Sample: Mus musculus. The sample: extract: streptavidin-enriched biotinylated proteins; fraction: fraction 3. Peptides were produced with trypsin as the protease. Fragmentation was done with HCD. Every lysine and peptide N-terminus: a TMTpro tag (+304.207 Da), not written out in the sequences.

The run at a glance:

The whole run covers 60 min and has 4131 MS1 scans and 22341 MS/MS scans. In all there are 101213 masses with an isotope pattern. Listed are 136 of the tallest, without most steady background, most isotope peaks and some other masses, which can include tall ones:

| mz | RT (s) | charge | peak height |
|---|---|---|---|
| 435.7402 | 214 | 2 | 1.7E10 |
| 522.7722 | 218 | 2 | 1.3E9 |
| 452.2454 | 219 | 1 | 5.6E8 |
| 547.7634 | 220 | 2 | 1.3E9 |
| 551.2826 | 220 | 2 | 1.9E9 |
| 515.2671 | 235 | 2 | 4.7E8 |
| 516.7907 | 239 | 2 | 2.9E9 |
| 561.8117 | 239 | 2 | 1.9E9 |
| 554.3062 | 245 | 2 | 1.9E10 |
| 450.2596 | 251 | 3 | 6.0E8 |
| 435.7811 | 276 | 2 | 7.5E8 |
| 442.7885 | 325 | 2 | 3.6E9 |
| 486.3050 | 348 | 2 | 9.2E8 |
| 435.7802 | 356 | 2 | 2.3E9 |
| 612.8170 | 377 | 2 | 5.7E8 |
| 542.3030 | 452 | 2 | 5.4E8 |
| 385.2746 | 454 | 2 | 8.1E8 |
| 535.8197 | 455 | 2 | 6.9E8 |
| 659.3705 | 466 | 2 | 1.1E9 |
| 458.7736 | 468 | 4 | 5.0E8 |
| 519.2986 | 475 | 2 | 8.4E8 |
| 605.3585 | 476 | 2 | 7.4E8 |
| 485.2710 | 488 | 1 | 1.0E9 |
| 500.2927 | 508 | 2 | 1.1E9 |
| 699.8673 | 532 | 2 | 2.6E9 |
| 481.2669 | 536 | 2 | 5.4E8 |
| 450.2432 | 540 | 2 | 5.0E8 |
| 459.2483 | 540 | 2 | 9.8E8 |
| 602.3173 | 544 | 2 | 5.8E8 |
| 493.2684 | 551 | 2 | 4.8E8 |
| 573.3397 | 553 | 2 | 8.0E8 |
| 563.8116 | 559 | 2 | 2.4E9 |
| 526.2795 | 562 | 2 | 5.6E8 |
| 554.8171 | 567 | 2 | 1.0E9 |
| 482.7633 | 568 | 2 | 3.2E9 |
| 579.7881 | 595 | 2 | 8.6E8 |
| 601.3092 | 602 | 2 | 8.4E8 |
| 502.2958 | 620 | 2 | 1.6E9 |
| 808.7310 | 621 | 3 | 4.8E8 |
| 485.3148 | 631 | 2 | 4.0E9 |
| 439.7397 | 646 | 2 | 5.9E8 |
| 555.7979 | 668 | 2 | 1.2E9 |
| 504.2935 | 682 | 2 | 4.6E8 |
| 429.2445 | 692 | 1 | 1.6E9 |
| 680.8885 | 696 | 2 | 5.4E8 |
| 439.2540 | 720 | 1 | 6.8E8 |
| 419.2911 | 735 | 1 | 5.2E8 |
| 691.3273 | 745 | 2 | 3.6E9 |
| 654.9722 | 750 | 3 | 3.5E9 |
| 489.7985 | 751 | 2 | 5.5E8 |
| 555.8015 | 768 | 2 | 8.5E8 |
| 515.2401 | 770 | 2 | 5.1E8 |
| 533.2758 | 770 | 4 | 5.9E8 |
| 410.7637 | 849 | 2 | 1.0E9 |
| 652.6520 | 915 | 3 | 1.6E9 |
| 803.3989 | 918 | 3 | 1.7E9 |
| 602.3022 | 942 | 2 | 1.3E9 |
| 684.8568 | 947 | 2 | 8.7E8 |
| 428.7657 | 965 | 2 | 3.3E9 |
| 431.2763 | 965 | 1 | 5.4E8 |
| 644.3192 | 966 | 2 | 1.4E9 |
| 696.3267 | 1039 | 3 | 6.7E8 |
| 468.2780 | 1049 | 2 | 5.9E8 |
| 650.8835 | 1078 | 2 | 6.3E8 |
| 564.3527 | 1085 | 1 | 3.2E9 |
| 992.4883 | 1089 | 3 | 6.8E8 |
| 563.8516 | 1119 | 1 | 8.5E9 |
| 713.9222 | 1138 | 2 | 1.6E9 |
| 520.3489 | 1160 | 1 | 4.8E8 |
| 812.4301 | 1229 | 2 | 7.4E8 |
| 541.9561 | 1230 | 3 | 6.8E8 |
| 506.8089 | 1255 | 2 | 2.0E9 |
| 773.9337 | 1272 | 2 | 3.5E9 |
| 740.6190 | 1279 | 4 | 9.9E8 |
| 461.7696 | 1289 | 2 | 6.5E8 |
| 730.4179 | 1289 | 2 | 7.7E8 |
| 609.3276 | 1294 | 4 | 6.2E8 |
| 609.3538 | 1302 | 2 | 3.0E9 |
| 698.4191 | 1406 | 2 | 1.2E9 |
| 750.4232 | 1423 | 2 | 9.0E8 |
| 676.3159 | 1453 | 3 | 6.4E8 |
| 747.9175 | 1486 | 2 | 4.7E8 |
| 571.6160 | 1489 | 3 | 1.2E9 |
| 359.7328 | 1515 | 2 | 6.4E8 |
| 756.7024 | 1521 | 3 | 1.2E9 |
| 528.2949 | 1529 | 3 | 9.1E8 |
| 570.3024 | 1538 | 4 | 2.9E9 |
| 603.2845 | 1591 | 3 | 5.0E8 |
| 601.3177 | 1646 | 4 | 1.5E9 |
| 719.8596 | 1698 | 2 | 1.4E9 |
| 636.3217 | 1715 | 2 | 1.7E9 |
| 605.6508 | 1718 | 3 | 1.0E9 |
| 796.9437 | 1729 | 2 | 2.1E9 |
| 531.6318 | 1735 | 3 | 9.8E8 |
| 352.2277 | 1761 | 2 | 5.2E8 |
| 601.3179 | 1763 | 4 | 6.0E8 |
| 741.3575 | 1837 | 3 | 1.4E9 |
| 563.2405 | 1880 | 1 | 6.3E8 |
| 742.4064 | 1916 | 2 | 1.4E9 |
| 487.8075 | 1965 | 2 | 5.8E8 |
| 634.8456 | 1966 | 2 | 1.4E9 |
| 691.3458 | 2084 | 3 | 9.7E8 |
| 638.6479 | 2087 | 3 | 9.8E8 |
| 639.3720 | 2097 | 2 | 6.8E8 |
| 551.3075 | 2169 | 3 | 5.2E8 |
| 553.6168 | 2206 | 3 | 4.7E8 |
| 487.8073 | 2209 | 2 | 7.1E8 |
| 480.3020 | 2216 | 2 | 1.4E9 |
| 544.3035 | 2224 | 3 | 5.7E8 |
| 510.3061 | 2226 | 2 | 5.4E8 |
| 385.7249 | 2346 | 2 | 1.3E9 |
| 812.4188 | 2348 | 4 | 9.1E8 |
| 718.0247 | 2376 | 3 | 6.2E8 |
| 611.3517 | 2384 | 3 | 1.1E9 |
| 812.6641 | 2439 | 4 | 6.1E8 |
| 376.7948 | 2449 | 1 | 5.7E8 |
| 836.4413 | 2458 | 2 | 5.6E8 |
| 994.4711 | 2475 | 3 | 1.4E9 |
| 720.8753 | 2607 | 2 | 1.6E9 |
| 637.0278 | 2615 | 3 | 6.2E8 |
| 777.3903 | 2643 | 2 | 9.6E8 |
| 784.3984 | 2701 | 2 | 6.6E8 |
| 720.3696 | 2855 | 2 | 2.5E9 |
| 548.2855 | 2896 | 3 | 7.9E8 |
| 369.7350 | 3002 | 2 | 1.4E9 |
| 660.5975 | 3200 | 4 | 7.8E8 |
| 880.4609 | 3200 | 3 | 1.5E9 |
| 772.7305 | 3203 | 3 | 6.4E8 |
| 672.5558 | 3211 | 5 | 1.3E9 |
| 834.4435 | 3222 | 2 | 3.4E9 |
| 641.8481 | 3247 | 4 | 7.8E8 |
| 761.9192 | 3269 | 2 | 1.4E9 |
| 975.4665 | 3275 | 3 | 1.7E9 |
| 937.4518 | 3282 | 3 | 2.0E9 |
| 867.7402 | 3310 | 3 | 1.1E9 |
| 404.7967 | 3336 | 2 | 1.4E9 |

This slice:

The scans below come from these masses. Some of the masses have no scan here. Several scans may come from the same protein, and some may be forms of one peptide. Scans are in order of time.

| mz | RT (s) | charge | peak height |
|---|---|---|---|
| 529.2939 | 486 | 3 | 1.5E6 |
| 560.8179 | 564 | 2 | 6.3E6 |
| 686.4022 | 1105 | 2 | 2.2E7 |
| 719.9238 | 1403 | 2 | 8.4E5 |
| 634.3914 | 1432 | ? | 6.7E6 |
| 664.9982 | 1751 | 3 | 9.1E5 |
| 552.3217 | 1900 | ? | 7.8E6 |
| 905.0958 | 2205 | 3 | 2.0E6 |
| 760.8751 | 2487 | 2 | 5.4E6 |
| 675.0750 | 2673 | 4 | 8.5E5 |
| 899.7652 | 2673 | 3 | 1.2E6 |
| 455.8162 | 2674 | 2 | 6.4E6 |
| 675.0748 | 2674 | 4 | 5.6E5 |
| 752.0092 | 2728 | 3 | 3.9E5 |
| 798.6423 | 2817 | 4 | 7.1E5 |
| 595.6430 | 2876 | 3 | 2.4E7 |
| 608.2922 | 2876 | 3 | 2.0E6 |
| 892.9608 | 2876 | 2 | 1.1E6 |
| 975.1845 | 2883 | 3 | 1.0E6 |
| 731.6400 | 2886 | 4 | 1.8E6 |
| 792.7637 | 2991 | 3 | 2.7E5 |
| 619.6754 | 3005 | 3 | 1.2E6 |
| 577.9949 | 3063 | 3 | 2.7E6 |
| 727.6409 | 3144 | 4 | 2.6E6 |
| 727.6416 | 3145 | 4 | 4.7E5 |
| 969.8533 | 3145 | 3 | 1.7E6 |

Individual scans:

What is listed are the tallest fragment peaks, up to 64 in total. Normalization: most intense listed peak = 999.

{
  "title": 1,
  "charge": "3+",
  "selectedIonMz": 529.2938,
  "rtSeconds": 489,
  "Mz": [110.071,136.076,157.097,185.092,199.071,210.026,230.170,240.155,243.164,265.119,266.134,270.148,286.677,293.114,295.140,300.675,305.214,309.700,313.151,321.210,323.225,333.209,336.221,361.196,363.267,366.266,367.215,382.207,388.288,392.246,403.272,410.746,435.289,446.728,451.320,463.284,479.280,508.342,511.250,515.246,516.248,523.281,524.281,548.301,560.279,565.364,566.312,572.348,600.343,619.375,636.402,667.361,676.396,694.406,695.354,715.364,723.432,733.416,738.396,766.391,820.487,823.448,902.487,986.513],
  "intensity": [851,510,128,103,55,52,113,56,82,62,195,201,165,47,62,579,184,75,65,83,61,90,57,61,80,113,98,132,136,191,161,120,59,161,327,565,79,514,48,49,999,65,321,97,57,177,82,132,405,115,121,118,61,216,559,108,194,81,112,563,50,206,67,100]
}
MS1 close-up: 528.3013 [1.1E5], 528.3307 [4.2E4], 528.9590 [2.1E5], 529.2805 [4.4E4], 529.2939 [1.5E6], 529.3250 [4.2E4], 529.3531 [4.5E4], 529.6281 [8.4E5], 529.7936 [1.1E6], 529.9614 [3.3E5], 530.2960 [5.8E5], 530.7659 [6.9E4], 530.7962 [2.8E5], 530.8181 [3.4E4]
Fragment annotation: 451.320 [y1 +K]; 508.342 [y2 +G]; 636.402 [y3 +Q]; 723.432 [y4 +S]; 820.487 [y5 +P]; 410.746 [y5^2+]; 392.246 [b1 +S]; 479.280 [b2 +S]; 566.312 [b3 +S]; 695.354 [b4 +E]; 766.391 [b5 +A]; 619.375 [y3-NH3]; 548.301 [b3-H2O]; 667.361 [a4]; 738.396 [a5]; 295.140 [internal-PSQ-H2O]; 313.151 [internal-PSQ]; 305.214 [whole tag]
Candidates, best first:
1) SSSEAPSQGK: 99%

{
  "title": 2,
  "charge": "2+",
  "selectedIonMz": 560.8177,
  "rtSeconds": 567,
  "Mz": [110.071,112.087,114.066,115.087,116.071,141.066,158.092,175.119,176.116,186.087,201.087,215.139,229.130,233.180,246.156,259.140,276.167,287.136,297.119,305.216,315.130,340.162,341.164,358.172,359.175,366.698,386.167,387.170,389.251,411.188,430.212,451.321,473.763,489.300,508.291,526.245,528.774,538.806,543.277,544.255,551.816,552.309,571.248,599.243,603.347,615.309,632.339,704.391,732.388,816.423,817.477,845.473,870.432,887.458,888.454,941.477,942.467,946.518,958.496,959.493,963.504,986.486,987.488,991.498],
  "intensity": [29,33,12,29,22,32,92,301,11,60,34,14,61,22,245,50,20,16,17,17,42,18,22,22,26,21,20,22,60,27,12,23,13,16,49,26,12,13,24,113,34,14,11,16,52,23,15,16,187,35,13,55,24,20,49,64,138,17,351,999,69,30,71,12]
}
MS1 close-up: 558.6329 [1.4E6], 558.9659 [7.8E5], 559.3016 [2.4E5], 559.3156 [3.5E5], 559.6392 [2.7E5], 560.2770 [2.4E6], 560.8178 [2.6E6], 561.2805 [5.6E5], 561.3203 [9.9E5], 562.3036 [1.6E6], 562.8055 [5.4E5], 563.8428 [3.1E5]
Fragment annotation: 175.119 [y1 +R]; 276.167 [y2 +T]; 389.251 [y3 +I]; 632.339 [y5 +NE]; 489.300 [b2 +PS]; 603.347 [b3 +N]; 732.388 [b4 +E]; 845.473 [b5 +I]; 946.518 [b6 +T]; 158.092 [y1-NH3]; 259.140 [y2-NH3]; 615.309 [y5-NH3]; 704.391 [a4]; 817.477 [a5]; 551.816 [precursor-H2O^2+]; 552.309 [precursor-NH3^2+]; 112.087 [immonium R-NH3]; 305.216 [whole tag]
Candidates, best first:
1) PSNEITR: 98%

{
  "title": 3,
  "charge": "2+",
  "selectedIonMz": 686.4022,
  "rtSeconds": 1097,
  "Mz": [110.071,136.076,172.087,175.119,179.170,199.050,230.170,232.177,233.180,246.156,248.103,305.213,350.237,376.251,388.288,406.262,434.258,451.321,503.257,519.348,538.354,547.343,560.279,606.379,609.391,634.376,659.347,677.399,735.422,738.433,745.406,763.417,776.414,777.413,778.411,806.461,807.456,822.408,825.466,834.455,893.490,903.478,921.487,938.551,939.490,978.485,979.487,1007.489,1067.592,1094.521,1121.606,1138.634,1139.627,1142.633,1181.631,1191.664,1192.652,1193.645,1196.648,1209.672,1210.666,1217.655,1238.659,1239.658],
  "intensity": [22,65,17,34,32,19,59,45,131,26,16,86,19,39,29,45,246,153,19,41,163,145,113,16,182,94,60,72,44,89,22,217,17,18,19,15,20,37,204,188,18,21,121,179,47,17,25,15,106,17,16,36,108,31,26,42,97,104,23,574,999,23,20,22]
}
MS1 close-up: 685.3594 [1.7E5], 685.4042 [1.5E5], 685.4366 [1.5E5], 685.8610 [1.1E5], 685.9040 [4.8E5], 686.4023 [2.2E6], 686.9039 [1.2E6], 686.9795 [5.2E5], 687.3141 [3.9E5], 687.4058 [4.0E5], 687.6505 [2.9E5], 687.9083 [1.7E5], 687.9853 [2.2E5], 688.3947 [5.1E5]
Fragment annotation: 451.321 [y1 +K]; 538.354 [y2 +S]; 609.391 [y3 +A]; 738.433 [y4 +E]; 825.466 [y5 +S]; 938.551 [y6 +L]; 434.258 [b1 +E]; 547.343 [b2 +L]; 634.376 [b3 +S]; 763.417 [b4 +E]; 834.455 [b5 +A]; 921.487 [b6 +S]; 807.456 [y5-H2O]; 745.406 [b4-H2O]; 903.478 [b6-H2O]; 406.262 [a1]; 519.348 [a2]; 606.379 [a3]; 735.422 [a4]; 806.461 [a5]; 893.490 [a6]; 677.399 [precursor-H2O^2+]; 305.213 [whole tag]
Candidates, best first:
1) ELSEASK: 99%

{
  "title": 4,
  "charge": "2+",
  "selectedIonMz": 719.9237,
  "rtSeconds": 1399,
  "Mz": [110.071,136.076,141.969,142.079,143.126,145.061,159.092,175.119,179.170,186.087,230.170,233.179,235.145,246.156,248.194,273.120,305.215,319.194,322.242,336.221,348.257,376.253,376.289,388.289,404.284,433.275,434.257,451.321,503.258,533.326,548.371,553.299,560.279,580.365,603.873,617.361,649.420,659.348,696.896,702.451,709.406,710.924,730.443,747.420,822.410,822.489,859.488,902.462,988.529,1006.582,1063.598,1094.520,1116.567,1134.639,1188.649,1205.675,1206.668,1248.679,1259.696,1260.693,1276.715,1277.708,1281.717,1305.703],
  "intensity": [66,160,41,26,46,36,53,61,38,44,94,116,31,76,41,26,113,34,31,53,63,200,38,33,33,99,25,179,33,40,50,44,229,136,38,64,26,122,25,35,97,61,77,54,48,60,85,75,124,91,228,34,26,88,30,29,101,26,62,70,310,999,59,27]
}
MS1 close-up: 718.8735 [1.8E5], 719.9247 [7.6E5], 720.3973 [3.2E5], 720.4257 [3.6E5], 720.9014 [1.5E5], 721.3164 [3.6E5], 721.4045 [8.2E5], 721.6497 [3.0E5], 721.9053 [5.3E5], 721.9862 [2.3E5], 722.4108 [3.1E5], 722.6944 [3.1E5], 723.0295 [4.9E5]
Fragment annotation: 451.321 [y1 +K]; 580.365 [y2 +E]; 709.406 [y3 +E]; 822.489 [y4 +L]; 1006.582 [y6 +PS]; 1063.598 [y7 +G]; 376.253 [b1 +A]; 433.275 [b2 +G]; 617.361 [b4 +PS]; 730.443 [b5 +L]; 859.488 [b6 +E]; 988.529 [b7 +E]; 348.257 [a1]; 702.451 [a5]; 710.924 [precursor-H2O^2+]; 305.215 [whole tag]
Candidates, best first:
1) AGPSLEEK: 99%

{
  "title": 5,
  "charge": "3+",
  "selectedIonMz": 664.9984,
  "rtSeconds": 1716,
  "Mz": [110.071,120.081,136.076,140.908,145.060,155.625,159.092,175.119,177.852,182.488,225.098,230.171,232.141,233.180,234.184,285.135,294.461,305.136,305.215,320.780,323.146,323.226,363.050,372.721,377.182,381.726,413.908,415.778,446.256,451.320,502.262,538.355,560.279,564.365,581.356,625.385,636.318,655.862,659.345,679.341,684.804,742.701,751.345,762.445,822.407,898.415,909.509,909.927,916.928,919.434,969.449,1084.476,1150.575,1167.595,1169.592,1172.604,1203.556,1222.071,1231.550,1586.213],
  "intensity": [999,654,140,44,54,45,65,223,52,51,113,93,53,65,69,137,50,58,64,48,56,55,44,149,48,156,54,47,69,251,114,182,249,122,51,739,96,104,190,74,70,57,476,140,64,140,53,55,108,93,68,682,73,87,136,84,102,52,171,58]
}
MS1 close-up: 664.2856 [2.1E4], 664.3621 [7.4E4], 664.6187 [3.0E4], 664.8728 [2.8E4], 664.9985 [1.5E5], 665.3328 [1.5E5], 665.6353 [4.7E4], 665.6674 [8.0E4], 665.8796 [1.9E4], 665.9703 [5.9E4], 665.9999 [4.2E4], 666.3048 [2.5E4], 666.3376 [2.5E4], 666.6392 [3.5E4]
Fragment annotation: 451.320 [y1 +K]; 538.355 [y2 +S]; 625.385 [y3 +S]; 762.445 [y4 +H]; 381.726 [y4^2+]; 909.509 [y5 +F]; 679.341 [y9^2+]; 636.318 [b3 +SED]; 751.345 [b4 +D]; 898.415 [b5 +F]; 969.449 [b6 +A]; 1084.476 [b7 +D]; 1231.550 [b8 +F]; 684.804 [b9^2+ +H]; 372.721 [y4-H2O^2+]; 446.256 [y5-H2O^2+]; 1203.556 [a8]; 225.098 [internal-HS]; 285.135 [internal-FH]; 110.071 [immonium H]; 120.081 [immonium F]; 305.215 [whole tag]
Candidates, best first:
1) SEDDFADFHSSK: 99%

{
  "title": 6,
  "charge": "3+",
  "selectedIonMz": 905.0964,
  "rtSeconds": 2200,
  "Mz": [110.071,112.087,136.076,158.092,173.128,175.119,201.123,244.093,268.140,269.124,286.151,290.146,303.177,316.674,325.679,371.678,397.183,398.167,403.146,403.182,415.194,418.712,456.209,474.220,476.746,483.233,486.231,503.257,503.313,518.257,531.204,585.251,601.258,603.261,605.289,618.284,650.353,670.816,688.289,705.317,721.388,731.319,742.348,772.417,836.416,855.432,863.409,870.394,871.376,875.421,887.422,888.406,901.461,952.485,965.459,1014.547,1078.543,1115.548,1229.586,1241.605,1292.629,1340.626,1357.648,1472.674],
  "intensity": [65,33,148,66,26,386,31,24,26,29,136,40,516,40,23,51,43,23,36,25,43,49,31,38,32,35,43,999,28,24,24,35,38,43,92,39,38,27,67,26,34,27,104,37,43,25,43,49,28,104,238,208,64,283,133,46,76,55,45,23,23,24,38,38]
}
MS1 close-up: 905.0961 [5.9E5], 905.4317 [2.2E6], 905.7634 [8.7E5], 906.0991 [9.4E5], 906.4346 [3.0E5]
Fragment annotation: 175.119 [y1 +R]; 290.146 [y2 +D]; 518.257 [y4 +VE]; 605.289 [y5 +S]; 742.348 [y6 +H]; 371.678 [y6^2+]; 855.432 [y7 +I]; 952.485 [y8 +P]; 476.746 [y8^2+]; 1115.548 [y9 +Y]; 1229.586 [y10 +N]; 1357.648 [y11 +Q]; 1472.674 [y12 +D]; 503.313 [b2 +PT]; 650.353 [b3 +M[+15.9949]]; 721.388 [b4 +A]; 836.416 [b5 +D]; 965.459 [b6 +E]; 1078.543 [b7 +L]; 1241.605 [b8 +Y]; 158.092 [y1-NH3]; 1340.626 [y11-NH3]; 670.816 [y11-NH3^2+]; 772.417 [b5-CH4SO]; 901.461 [b6-CH4SO]; 1014.547 [b7-CH4SO]; 1292.629 [b9-CH4SO]; 110.071 [immonium H]; 112.087 [immonium R-NH3]; 136.076 [immonium Y]
Candidates, best first:
1) PTM[+15.9949]ADELYDQNYPIHSVEDR: 95%

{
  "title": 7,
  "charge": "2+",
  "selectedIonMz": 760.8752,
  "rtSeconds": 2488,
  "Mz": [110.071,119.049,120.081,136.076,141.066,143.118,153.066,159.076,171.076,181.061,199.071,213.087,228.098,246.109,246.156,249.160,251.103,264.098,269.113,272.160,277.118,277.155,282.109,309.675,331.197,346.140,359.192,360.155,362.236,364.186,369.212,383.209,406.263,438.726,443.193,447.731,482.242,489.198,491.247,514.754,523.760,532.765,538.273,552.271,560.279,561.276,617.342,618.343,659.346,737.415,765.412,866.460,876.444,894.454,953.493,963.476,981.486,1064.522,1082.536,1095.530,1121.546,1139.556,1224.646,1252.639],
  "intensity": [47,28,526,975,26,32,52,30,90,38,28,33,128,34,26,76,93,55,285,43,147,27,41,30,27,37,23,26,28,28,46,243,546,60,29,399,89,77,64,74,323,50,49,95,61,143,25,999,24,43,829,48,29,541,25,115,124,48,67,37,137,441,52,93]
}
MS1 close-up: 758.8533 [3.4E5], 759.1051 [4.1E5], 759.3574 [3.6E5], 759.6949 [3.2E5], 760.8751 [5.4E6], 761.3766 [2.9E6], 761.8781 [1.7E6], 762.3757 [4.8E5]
Fragment annotation: 269.113 [y2 +YS]; 406.263 [b1 +T]; 618.343 [b3 +PD]; 765.412 [b4 +F]; 894.454 [b5 +E]; 981.486 [b6 +S]; 1082.536 [b7 +T]; 1139.556 [b8 +G]; 1252.639 [b9 +L]; 251.103 [y2-H2O]; 364.186 [y3-H2O]; 876.444 [b5-H2O]; 963.476 [b6-H2O]; 1064.522 [b7-H2O]; 1121.546 [b8-H2O]; 737.415 [a4]; 866.460 [a5]; 953.493 [a6]; 1224.646 [a9]; 141.066 [internal-TG-H2O]; 159.076 [internal-TG]; 213.087 [internal-PD]; 228.098 [internal-STG-H2O]; 246.109 [internal-STG]; 249.160 [internal-LY-CO]; 272.160 [internal-TGL]; 277.118 [internal-FE]; 277.155 [internal-LY]; 359.192 [internal-STGL]; 360.155 [internal-PDF]; 489.198 [internal-PDFE]; 120.081 [immonium F]; 136.076 [immonium Y]
Candidates, best first:
1) TPDFESTGLYS: 99%

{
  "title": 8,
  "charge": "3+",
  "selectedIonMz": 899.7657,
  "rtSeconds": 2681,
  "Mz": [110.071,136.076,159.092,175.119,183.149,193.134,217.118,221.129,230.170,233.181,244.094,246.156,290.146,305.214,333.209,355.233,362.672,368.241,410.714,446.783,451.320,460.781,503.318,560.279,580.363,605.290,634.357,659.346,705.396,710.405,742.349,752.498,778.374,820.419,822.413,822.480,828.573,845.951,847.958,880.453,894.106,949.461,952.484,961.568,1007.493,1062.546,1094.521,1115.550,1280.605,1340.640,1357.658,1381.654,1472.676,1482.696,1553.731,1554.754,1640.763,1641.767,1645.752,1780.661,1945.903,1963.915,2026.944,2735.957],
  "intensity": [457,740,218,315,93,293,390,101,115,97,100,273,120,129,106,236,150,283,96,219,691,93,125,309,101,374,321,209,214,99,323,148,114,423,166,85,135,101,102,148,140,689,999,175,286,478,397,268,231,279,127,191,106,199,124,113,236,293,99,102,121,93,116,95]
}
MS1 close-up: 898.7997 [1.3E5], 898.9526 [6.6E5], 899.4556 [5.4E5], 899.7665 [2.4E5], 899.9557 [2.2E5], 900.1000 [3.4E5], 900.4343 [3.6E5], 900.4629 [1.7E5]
Compared with scan 6, this peptide measures about 15.99 Da lighter. Shared peaks include scan 6's y1, y2, y5, y6, y8, y9, y11 and y12. Shifted by that mass: that scan's b3 to 634.357, b4 to 705.396, b5 to 820.419, b6 to 949.461, b7 to 1062.546.
Fragment annotation: 175.119 [y1 +R]; 290.146 [y2 +D]; 605.290 [y5 +SVE]; 742.349 [y6 +H]; 952.484 [y8 +PI]; 1115.550 [y9 +Y]; 1357.658 [y11 +QN]; 1472.676 [y12 +D]; 503.318 [b2 +PT]; 634.357 [b3 +M]; 705.396 [b4 +A]; 820.419 [b5 +D]; 949.461 [b6 +E]; 1062.546 [b7 +L]; 1340.640 [b9 +YD]; 362.672 [y6-H2O^2+]; 244.094 [internal-DQ]; 110.071 [immonium H]; 136.076 [immonium Y]; 305.214 [whole tag]
Candidates, best first:
1) PTMADELYDQNYPIHSVEDR: 99%

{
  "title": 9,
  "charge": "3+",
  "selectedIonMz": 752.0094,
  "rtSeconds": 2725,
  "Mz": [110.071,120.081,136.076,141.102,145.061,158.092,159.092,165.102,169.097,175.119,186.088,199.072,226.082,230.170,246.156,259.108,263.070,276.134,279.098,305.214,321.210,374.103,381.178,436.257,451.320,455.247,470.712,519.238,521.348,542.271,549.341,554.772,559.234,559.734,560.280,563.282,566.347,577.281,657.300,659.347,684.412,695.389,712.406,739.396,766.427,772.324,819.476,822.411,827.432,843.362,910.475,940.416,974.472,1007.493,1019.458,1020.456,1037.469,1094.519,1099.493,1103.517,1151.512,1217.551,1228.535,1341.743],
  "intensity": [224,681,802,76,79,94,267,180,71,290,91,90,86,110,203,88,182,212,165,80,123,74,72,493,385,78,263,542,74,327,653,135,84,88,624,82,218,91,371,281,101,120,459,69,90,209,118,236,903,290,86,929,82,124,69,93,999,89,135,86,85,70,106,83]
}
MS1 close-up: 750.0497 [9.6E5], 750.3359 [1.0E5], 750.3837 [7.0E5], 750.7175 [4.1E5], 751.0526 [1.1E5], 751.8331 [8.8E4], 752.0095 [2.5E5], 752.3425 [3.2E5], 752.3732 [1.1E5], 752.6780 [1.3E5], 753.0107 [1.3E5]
Fragment annotation: 175.119 [y1 +R]; 542.271 [y4 +YFG]; 657.300 [y5 +D]; 772.324 [y6 +D]; 843.362 [y7 +A]; 940.416 [y8 +P]; 470.712 [y8^2+]; 1037.469 [y9 +P]; 519.238 [y9^2+]; 1151.512 [y10 +N]; 436.257 [b1 +M]; 549.341 [b2 +L]; 712.406 [b3 +Y]; 827.432 [b4 +D]; 974.472 [b5 +M[+15.9949]]; 1103.517 [b6 +E]; 1217.551 [b7 +N]; 158.092 [y1-NH3]; 1019.458 [y9-H2O]; 521.348 [a2]; 684.412 [a3]; 141.102 [internal-PA-CO]; 169.097 [internal-PA]; 263.070 [internal-DM[+15.9949]]; 279.098 [internal-YD]; 381.178 [internal-PPAD]; 120.081 [immonium F]; 136.076 [immonium Y]; 305.214 [whole tag]
Candidates, best first:
1) MLYDM[+15.9949]ENPPADDYFGR: 99%

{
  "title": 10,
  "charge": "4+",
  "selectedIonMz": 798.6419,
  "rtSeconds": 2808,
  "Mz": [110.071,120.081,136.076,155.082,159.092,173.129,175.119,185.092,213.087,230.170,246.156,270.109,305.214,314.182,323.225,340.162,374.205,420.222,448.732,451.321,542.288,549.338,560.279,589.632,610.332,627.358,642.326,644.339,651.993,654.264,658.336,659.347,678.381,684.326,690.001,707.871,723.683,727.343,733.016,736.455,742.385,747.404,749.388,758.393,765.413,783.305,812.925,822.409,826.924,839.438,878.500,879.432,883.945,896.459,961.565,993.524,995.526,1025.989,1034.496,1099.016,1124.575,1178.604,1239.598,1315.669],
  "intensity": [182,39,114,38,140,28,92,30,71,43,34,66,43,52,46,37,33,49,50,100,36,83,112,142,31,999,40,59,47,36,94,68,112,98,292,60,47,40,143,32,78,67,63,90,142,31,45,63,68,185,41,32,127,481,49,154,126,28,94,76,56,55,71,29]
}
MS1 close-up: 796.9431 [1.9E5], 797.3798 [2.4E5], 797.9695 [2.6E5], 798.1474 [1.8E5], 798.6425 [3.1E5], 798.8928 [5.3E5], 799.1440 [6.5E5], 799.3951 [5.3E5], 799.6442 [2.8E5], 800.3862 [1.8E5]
Fragment annotation: 175.119 [y1 +R]; 627.358 [y5]; 314.182 [y5^2+]; 742.385 [y6 +D]; 839.438 [y7 +P]; 420.222 [y7^2+]; 896.459 [y8 +G]; 448.732 [y8^2+]; 995.526 [y9 +V]; 1124.575 [y10 +E]; 1239.598 [y11 +D]; 549.338 [b2 +PF]; 678.381 [b3 +E]; 765.413 [b4 +S]; 878.500 [b5 +I]; 993.524 [b6 +D]; 1178.604 [b8 +QG]; 1315.669 [b9 +H]; 658.336 [b9^2+]; 707.871 [b10^2+ +V]; 758.393 [b11^2+ +T]; 826.924 [b12^2+ +H]; 883.945 [b13^2+ +N]; 589.632 [b13^3+]; 1034.496 [b15^2+ +WD]; 690.001 [b15^3+]; 1099.016 [b16^2+ +E]; 733.016 [b16^3+]; 610.332 [y5-NH3]; 822.409 [y7-NH3]; 879.432 [y8-NH3]; 747.404 [b4-H2O]; 749.388 [b11-H2O^2+]; 1025.989 [b15-NH3^2+]; 155.082 [internal-GP]; 185.092 [internal-PD-CO]; 213.087 [internal-PD]; 270.109 [internal-GPD]; 340.162 [internal-PNQ]; 110.071 [immonium H]; 120.081 [immonium F]; 159.092 [immonium W]; 305.214 [whole tag]
Candidates, best first:
1) PFESIDQGHVTHNWDEVGPDPNQLR: 99%

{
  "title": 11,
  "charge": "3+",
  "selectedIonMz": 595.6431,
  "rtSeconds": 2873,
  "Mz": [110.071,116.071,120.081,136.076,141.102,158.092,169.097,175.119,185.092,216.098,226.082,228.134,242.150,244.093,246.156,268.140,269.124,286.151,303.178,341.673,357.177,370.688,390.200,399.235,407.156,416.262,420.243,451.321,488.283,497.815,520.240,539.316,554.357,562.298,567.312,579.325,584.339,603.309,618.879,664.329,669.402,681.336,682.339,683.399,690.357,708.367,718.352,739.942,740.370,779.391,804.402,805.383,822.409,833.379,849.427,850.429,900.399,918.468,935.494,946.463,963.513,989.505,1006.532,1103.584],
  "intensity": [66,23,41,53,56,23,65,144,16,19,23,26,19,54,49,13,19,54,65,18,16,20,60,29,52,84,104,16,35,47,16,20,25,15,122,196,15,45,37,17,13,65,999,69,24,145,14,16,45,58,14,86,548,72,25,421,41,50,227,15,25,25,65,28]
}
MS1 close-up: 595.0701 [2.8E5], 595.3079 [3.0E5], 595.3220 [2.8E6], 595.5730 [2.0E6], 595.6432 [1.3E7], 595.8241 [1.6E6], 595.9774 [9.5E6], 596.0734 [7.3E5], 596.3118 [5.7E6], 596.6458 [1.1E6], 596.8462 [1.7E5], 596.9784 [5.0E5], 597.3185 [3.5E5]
Fragment annotation: 175.119 [y1 +R]; 303.178 [y2 +Q]; 416.262 [y3 +L]; 579.325 [y4 +Y]; 708.367 [y5 +E]; 822.409 [y6 +N]; 935.494 [y7 +I]; 1006.532 [y8 +A]; 1103.584 [y9 +P]; 420.243 [b1 +D]; 567.312 [b2 +F]; 682.339 [b3 +D]; 779.391 [b4 +P]; 850.429 [b5 +A]; 963.513 [b6 +I]; 158.092 [y1-NH3]; 286.151 [y2-NH3]; 399.235 [y3-NH3]; 562.298 [y4-NH3]; 690.357 [y5-H2O]; 804.402 [y6-H2O]; 805.383 [y6-NH3]; 918.468 [y7-NH3]; 989.505 [y8-NH3]; 664.329 [b3-H2O]; 539.316 [a2]; 141.102 [internal-PA-CO]; 169.097 [internal-PA]; 216.098 [internal-NE-CO]; 226.082 [internal-NE-H2O]; 228.134 [internal-IN]; 242.150 [internal-LQ]; 244.093 [internal-NE]; 357.177 [internal-INE]; 407.156 [internal-NEY]; 520.240 [internal-INEY]; 120.081 [immonium F]; 136.076 [immonium Y]
Candidates, best first:
1) DFDPAINEYLQR: 99%

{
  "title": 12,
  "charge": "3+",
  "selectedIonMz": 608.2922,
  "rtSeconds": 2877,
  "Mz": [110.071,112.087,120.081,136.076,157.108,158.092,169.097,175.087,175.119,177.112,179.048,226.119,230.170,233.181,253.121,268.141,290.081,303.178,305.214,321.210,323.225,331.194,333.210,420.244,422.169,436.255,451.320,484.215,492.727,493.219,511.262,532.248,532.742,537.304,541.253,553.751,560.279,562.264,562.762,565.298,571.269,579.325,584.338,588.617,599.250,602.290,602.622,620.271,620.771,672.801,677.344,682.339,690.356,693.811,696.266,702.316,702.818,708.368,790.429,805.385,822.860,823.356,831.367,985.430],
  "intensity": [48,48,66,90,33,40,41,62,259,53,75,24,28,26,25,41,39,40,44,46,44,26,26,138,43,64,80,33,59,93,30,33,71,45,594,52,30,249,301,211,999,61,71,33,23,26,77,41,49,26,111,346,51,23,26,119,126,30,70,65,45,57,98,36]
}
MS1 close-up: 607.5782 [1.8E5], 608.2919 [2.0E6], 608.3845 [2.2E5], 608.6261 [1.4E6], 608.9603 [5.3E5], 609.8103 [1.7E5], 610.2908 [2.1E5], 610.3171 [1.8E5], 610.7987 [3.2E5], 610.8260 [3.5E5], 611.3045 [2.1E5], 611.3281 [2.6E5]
Fragment annotation: nothing assigned
Candidates, best first: not identified

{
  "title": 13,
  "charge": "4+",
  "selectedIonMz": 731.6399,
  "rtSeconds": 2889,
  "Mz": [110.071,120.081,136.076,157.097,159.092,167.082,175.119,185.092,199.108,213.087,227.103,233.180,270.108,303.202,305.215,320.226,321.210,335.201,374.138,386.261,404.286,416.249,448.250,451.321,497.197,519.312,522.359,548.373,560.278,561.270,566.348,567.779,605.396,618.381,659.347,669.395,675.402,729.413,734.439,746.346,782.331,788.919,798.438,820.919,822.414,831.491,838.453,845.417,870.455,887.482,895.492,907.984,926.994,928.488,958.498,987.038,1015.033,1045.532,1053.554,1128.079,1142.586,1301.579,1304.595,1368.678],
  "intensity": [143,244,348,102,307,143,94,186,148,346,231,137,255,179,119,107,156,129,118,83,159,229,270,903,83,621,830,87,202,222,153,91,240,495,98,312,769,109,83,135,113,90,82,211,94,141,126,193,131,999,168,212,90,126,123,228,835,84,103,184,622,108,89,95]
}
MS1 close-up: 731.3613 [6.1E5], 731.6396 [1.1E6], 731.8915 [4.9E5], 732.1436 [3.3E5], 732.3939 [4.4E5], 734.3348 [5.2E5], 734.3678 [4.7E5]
Fragment annotation: 451.321 [y1 +K]; 522.359 [y2 +A]; 669.395 [y3 +M[+15.9949]]; 335.201 [y3^2+]; 798.438 [y4 +E]; 895.492 [y5 +P]; 448.250 [y5^2+]; 820.919 [y11^2+]; 870.455 [y12^2+ +V]; 926.994 [y13^2+ +L]; 404.286 [b1 +V]; 519.312 [b2 +D]; 618.381 [b3 +V]; 675.402 [b4 +G]; 887.482 [b6 +PD]; 907.984 [b14^2+]; 1015.033 [b16^2+ +VD]; 1128.079 [b18^2+ +PE]; 605.396 [y3-CH4SO]; 303.202 [y3-CH4SO^2+]; 734.439 [y4-CH4SO]; 831.491 [y5-CH4SO]; 416.249 [y5-CH4SO^2+]; 788.919 [y11-CH4SO^2+]; 838.453 [y12-CH4SO^2+]; 1053.554 [b8-H2O]; 157.097 [internal-VG]; 167.082 [internal-PS-H2O]; 185.092 [internal-PS]; 199.108 [internal-PE-CO]; 213.087 [internal-PD]; 227.103 [internal-PE]; 270.108 [internal-GPD]; 374.138 [internal-PEM[+15.9949]]; 136.076 [immonium Y]; 305.215 [whole tag]
Candidates, best first:
1) VDVGPDPSLVYRPDVDPEM[+15.9949]AK: 99%

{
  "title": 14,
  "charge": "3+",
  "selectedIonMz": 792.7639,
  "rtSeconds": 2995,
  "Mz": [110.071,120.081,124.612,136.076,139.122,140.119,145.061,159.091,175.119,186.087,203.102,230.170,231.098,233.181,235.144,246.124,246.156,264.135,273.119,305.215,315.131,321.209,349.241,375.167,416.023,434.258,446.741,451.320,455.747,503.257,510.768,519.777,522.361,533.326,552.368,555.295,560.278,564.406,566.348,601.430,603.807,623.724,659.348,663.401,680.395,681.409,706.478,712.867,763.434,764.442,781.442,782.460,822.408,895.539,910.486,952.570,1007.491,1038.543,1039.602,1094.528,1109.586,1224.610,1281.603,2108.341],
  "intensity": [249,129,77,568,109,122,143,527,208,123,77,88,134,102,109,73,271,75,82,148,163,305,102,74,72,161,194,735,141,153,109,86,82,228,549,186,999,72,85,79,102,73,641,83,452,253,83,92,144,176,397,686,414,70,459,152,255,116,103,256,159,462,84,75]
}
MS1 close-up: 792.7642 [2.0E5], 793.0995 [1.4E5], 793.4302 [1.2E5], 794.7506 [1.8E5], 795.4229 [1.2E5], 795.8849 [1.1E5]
Fragment annotation: 451.320 [y1 +K]; 552.368 [y2 +T]; 681.409 [y3 +E]; 782.460 [y4 +T]; 895.539 [y5 +I]; 952.570 [y6 +G]; 1039.602 [y7 +S]; 434.258 [b1 +E]; 533.326 [b2 +V]; 680.395 [b3 +F]; 781.442 [b4 +T]; 910.486 [b5 +E]; 1038.543 [b6 +Q]; 1109.586 [b7 +A]; 1224.610 [b8 +D]; 663.401 [y3-H2O]; 764.442 [y4-H2O]; 763.434 [b4-H2O]; 145.061 [internal-SG]; 203.102 [internal-TE-CO]; 231.098 [internal-TE]; 315.131 [internal-QAD]; 120.081 [immonium F]; 305.215 [whole tag]
Candidates, best first:
1) EVFTEQADLSGITETK: 99%

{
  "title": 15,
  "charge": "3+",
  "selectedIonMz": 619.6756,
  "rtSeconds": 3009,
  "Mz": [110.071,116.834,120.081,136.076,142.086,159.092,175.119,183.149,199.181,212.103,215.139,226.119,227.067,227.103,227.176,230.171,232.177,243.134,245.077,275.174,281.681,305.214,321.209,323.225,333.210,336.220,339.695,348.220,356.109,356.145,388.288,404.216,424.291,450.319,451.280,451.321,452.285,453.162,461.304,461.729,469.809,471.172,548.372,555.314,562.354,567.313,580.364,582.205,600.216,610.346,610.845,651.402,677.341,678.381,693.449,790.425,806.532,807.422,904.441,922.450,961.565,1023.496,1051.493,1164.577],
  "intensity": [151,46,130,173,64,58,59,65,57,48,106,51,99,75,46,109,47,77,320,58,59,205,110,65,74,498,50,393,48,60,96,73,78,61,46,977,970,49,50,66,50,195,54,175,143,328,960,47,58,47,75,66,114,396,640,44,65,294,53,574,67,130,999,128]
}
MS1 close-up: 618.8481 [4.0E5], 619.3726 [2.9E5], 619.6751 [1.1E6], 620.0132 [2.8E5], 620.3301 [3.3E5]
Fragment annotation: 451.321 [y1 +K]; 580.364 [y2 +E]; 693.449 [y3 +L]; 806.532 [y4 +I]; 452.285 [b1 +F]; 678.381 [b3 +PE]; 807.422 [b4 +E]; 922.450 [b5 +D]; 1051.493 [b6 +E]; 1164.577 [b7 +I]; 562.354 [y2-H2O]; 281.681 [y2-H2O^2+]; 904.441 [b5-H2O]; 424.291 [a1]; 1023.496 [a6]; 199.181 [internal-IL-CO]; 215.139 [internal-EI-CO]; 227.067 [internal-ED-H2O]; 227.103 [internal-PE]; 227.176 [internal-IL]; 243.134 [internal-EI]; 245.077 [internal-ED]; 356.145 [internal-PEE]; 471.172 [internal-PEED]; 600.216 [internal-PEEDE]; 120.081 [immonium F]; 305.214 [whole tag]
Candidates, best first:
1) FPEEDEILEK: 99%

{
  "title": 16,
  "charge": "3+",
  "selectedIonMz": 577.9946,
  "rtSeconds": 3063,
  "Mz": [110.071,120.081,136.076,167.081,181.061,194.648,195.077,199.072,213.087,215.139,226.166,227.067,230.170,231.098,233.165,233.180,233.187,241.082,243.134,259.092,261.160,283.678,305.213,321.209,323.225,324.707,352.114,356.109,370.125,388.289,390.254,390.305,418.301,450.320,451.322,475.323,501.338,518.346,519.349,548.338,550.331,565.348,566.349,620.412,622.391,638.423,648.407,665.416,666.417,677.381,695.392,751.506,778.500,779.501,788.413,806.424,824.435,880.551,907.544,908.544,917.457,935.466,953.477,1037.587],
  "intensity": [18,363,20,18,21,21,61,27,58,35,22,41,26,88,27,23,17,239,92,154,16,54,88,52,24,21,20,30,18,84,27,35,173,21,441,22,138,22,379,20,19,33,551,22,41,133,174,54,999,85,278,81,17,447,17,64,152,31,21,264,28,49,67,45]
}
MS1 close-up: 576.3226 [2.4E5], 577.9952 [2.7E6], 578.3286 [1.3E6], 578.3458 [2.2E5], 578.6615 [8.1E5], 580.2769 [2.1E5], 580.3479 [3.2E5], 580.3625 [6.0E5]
Fragment annotation: 451.322 [y1 +K]; 226.166 [y1^2+]; 566.349 [y2 +D]; 283.678 [y2^2+]; 695.392 [y3 +E]; 824.435 [y4 +E]; 953.477 [y5 +E]; 418.301 [b1 +L]; 519.349 [b2 +T]; 666.417 [b3 +F]; 779.501 [b4 +L]; 908.544 [b5 +E]; 1037.587 [b6 +E]; 548.338 [y2-H2O]; 677.381 [y3-H2O]; 806.424 [y4-H2O]; 935.466 [y5-H2O]; 501.338 [b2-H2O]; 648.407 [b3-H2O]; 390.305 [a1]; 638.423 [a3]; 751.506 [a4]; 880.551 [a5]; 215.139 [internal-LE-CO]; 231.098 [internal-EE-CO]; 233.165 [internal-FL-CO]; 241.082 [internal-EE-H2O]; 243.134 [internal-LE]; 259.092 [internal-EE]; 261.160 [internal-FL]; 120.081 [immonium F]; 305.213 [whole tag]
Candidates, best first:
1) LTFLEEEDK: 99%

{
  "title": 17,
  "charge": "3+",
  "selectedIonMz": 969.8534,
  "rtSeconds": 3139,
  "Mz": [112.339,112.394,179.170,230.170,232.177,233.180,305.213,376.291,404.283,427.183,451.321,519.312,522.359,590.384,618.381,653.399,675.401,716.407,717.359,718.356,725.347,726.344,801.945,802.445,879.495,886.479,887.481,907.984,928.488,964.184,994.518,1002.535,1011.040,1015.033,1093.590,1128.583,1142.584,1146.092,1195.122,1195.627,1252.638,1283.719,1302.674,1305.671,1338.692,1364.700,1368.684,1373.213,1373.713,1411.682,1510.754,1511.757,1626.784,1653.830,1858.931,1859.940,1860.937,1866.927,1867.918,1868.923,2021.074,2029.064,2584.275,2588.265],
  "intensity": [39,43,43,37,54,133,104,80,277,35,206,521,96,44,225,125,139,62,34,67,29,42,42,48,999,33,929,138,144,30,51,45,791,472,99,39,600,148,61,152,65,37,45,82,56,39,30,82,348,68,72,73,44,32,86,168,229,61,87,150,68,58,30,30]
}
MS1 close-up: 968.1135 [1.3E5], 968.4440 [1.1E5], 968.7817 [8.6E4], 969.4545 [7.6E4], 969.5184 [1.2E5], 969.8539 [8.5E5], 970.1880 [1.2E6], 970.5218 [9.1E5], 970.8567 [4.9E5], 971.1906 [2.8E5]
Relative to scan 13, this peptide measures about 15.99 Da lighter. Recurring here: that scan's b2, b3, b4, b6, b14^2+, b16^2+, y1 and y2. Shifted by that mass: that scan's y3 to 653.399, y5 to 879.495.
Fragment annotation: 451.321 [y1 +K]; 522.359 [y2 +A]; 653.399 [y3 +M]; 879.495 [y5 +PE]; 994.518 [y6 +D]; 1093.590 [y7 +V]; 1305.671 [y9 +PD]; 2021.074 [y15]; 1011.040 [y15^2+]; 1195.122 [y19^2+]; 1252.638 [y20^2+ +D]; 404.283 [b1 +V]; 519.312 [b2 +D]; 618.381 [b3 +V]; 675.401 [b4 +G]; 887.481 [b6 +PD]; 1283.719 [b10]; 801.945 [b12^2+ +YR]; 907.984 [b14^2+ +PD]; 2029.064 [b16 +VD]; 1015.033 [b16^2+]; 1002.535 [y15-NH3^2+]; 376.291 [a1]; 590.384 [a3]; 964.184 [precursor-NH3^3+]; 427.183 [internal-PDVD]; 716.407 [internal-PSLVYR]; 305.213 [whole tag]; 802.445 [b12^2+ isotope]; 1195.627 [y19^2+ isotope]
Candidates, best first:
1) VDVGPDPSLVYRPDVDPEMAK: 99%

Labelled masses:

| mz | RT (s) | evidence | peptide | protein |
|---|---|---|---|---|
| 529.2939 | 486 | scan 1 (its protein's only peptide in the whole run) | SSSEAPSQGK | Eci3 (or a close relative) (rests on one peptide) |
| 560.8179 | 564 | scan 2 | PSNEITR | Cobll1 |
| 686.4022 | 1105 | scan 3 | ELSEASK | Cobll1 (or a close relative) |
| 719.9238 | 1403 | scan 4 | AGPSLEEK | a variant or close relative of Synrg |
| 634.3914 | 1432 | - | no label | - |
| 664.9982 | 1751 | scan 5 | SEDDFADFHSSK | Synrg |
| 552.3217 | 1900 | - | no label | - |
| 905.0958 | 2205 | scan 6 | PTM[+15.9949]ADELYDQNYPIHSVEDR | Gatm |
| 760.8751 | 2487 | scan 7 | TPDFESTGLYS | Gatm |
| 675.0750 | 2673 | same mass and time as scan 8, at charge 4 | PTMADELYDQNYPIHSVEDR | Gatm |
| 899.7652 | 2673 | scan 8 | PTMADELYDQNYPIHSVEDR | Gatm |
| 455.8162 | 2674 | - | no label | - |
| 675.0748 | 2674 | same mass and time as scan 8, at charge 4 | PTMADELYDQNYPIHSVEDR | Gatm |
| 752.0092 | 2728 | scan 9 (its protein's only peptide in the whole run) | MLYDM[+15.9949]ENPPADDYFGR | Lpp (rests on one peptide) |
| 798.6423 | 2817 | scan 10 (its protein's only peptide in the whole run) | PFESIDQGHVTHNWDEVGPDPNQLR | Hgd (rests on one peptide) |
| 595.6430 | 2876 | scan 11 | DFDPAINEYLQR | Fbp1 |
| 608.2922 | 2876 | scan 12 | no label | - |
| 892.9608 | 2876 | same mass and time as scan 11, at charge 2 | DFDPAINEYLQR | Fbp1 |
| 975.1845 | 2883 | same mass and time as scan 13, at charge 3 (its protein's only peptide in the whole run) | VDVGPDPSLVYRPDVDPEM[+15.9949]AK | Miox (rests on one peptide) |
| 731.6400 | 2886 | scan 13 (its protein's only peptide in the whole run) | VDVGPDPSLVYRPDVDPEM[+15.9949]AK | Miox (rests on one peptide) |
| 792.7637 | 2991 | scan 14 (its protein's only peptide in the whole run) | EVFTEQADLSGITETK | Serpina3k (rests on one peptide) |
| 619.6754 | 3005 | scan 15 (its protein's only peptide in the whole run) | FPEEDEILEK | Eif2s2 (rests on one peptide) |
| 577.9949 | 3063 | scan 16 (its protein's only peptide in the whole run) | LTFLEEEDK | Dpp3 (rests on one peptide) |
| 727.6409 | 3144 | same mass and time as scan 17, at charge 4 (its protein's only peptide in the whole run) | VDVGPDPSLVYRPDVDPEMAK | Miox (rests on one peptide) |
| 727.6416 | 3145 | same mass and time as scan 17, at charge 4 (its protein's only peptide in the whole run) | VDVGPDPSLVYRPDVDPEMAK | Miox (rests on one peptide) |
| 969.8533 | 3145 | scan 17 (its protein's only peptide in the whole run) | VDVGPDPSLVYRPDVDPEMAK | Miox (rests on one peptide) |

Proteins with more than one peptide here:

- Scans 2 and 3: 2 peptides of Cordon-bleu protein-like 1 (Cobll1, Q3UMF0). These scans cover residues 505-511 and 800-806 of its 1273 residues. 1 of the peptides could also come from a close relative.
- Scans 4 and 5: 2 peptides of Synergin gamma (Synrg, Q5SV85) or of its close relatives.
- Scans 6, 7 and 8: 2 peptides of Glycine amidinotransferase, mitochondrial (Gatm, Q9D964). These scans cover residues 155-165 and 216-235 of its 423 residues.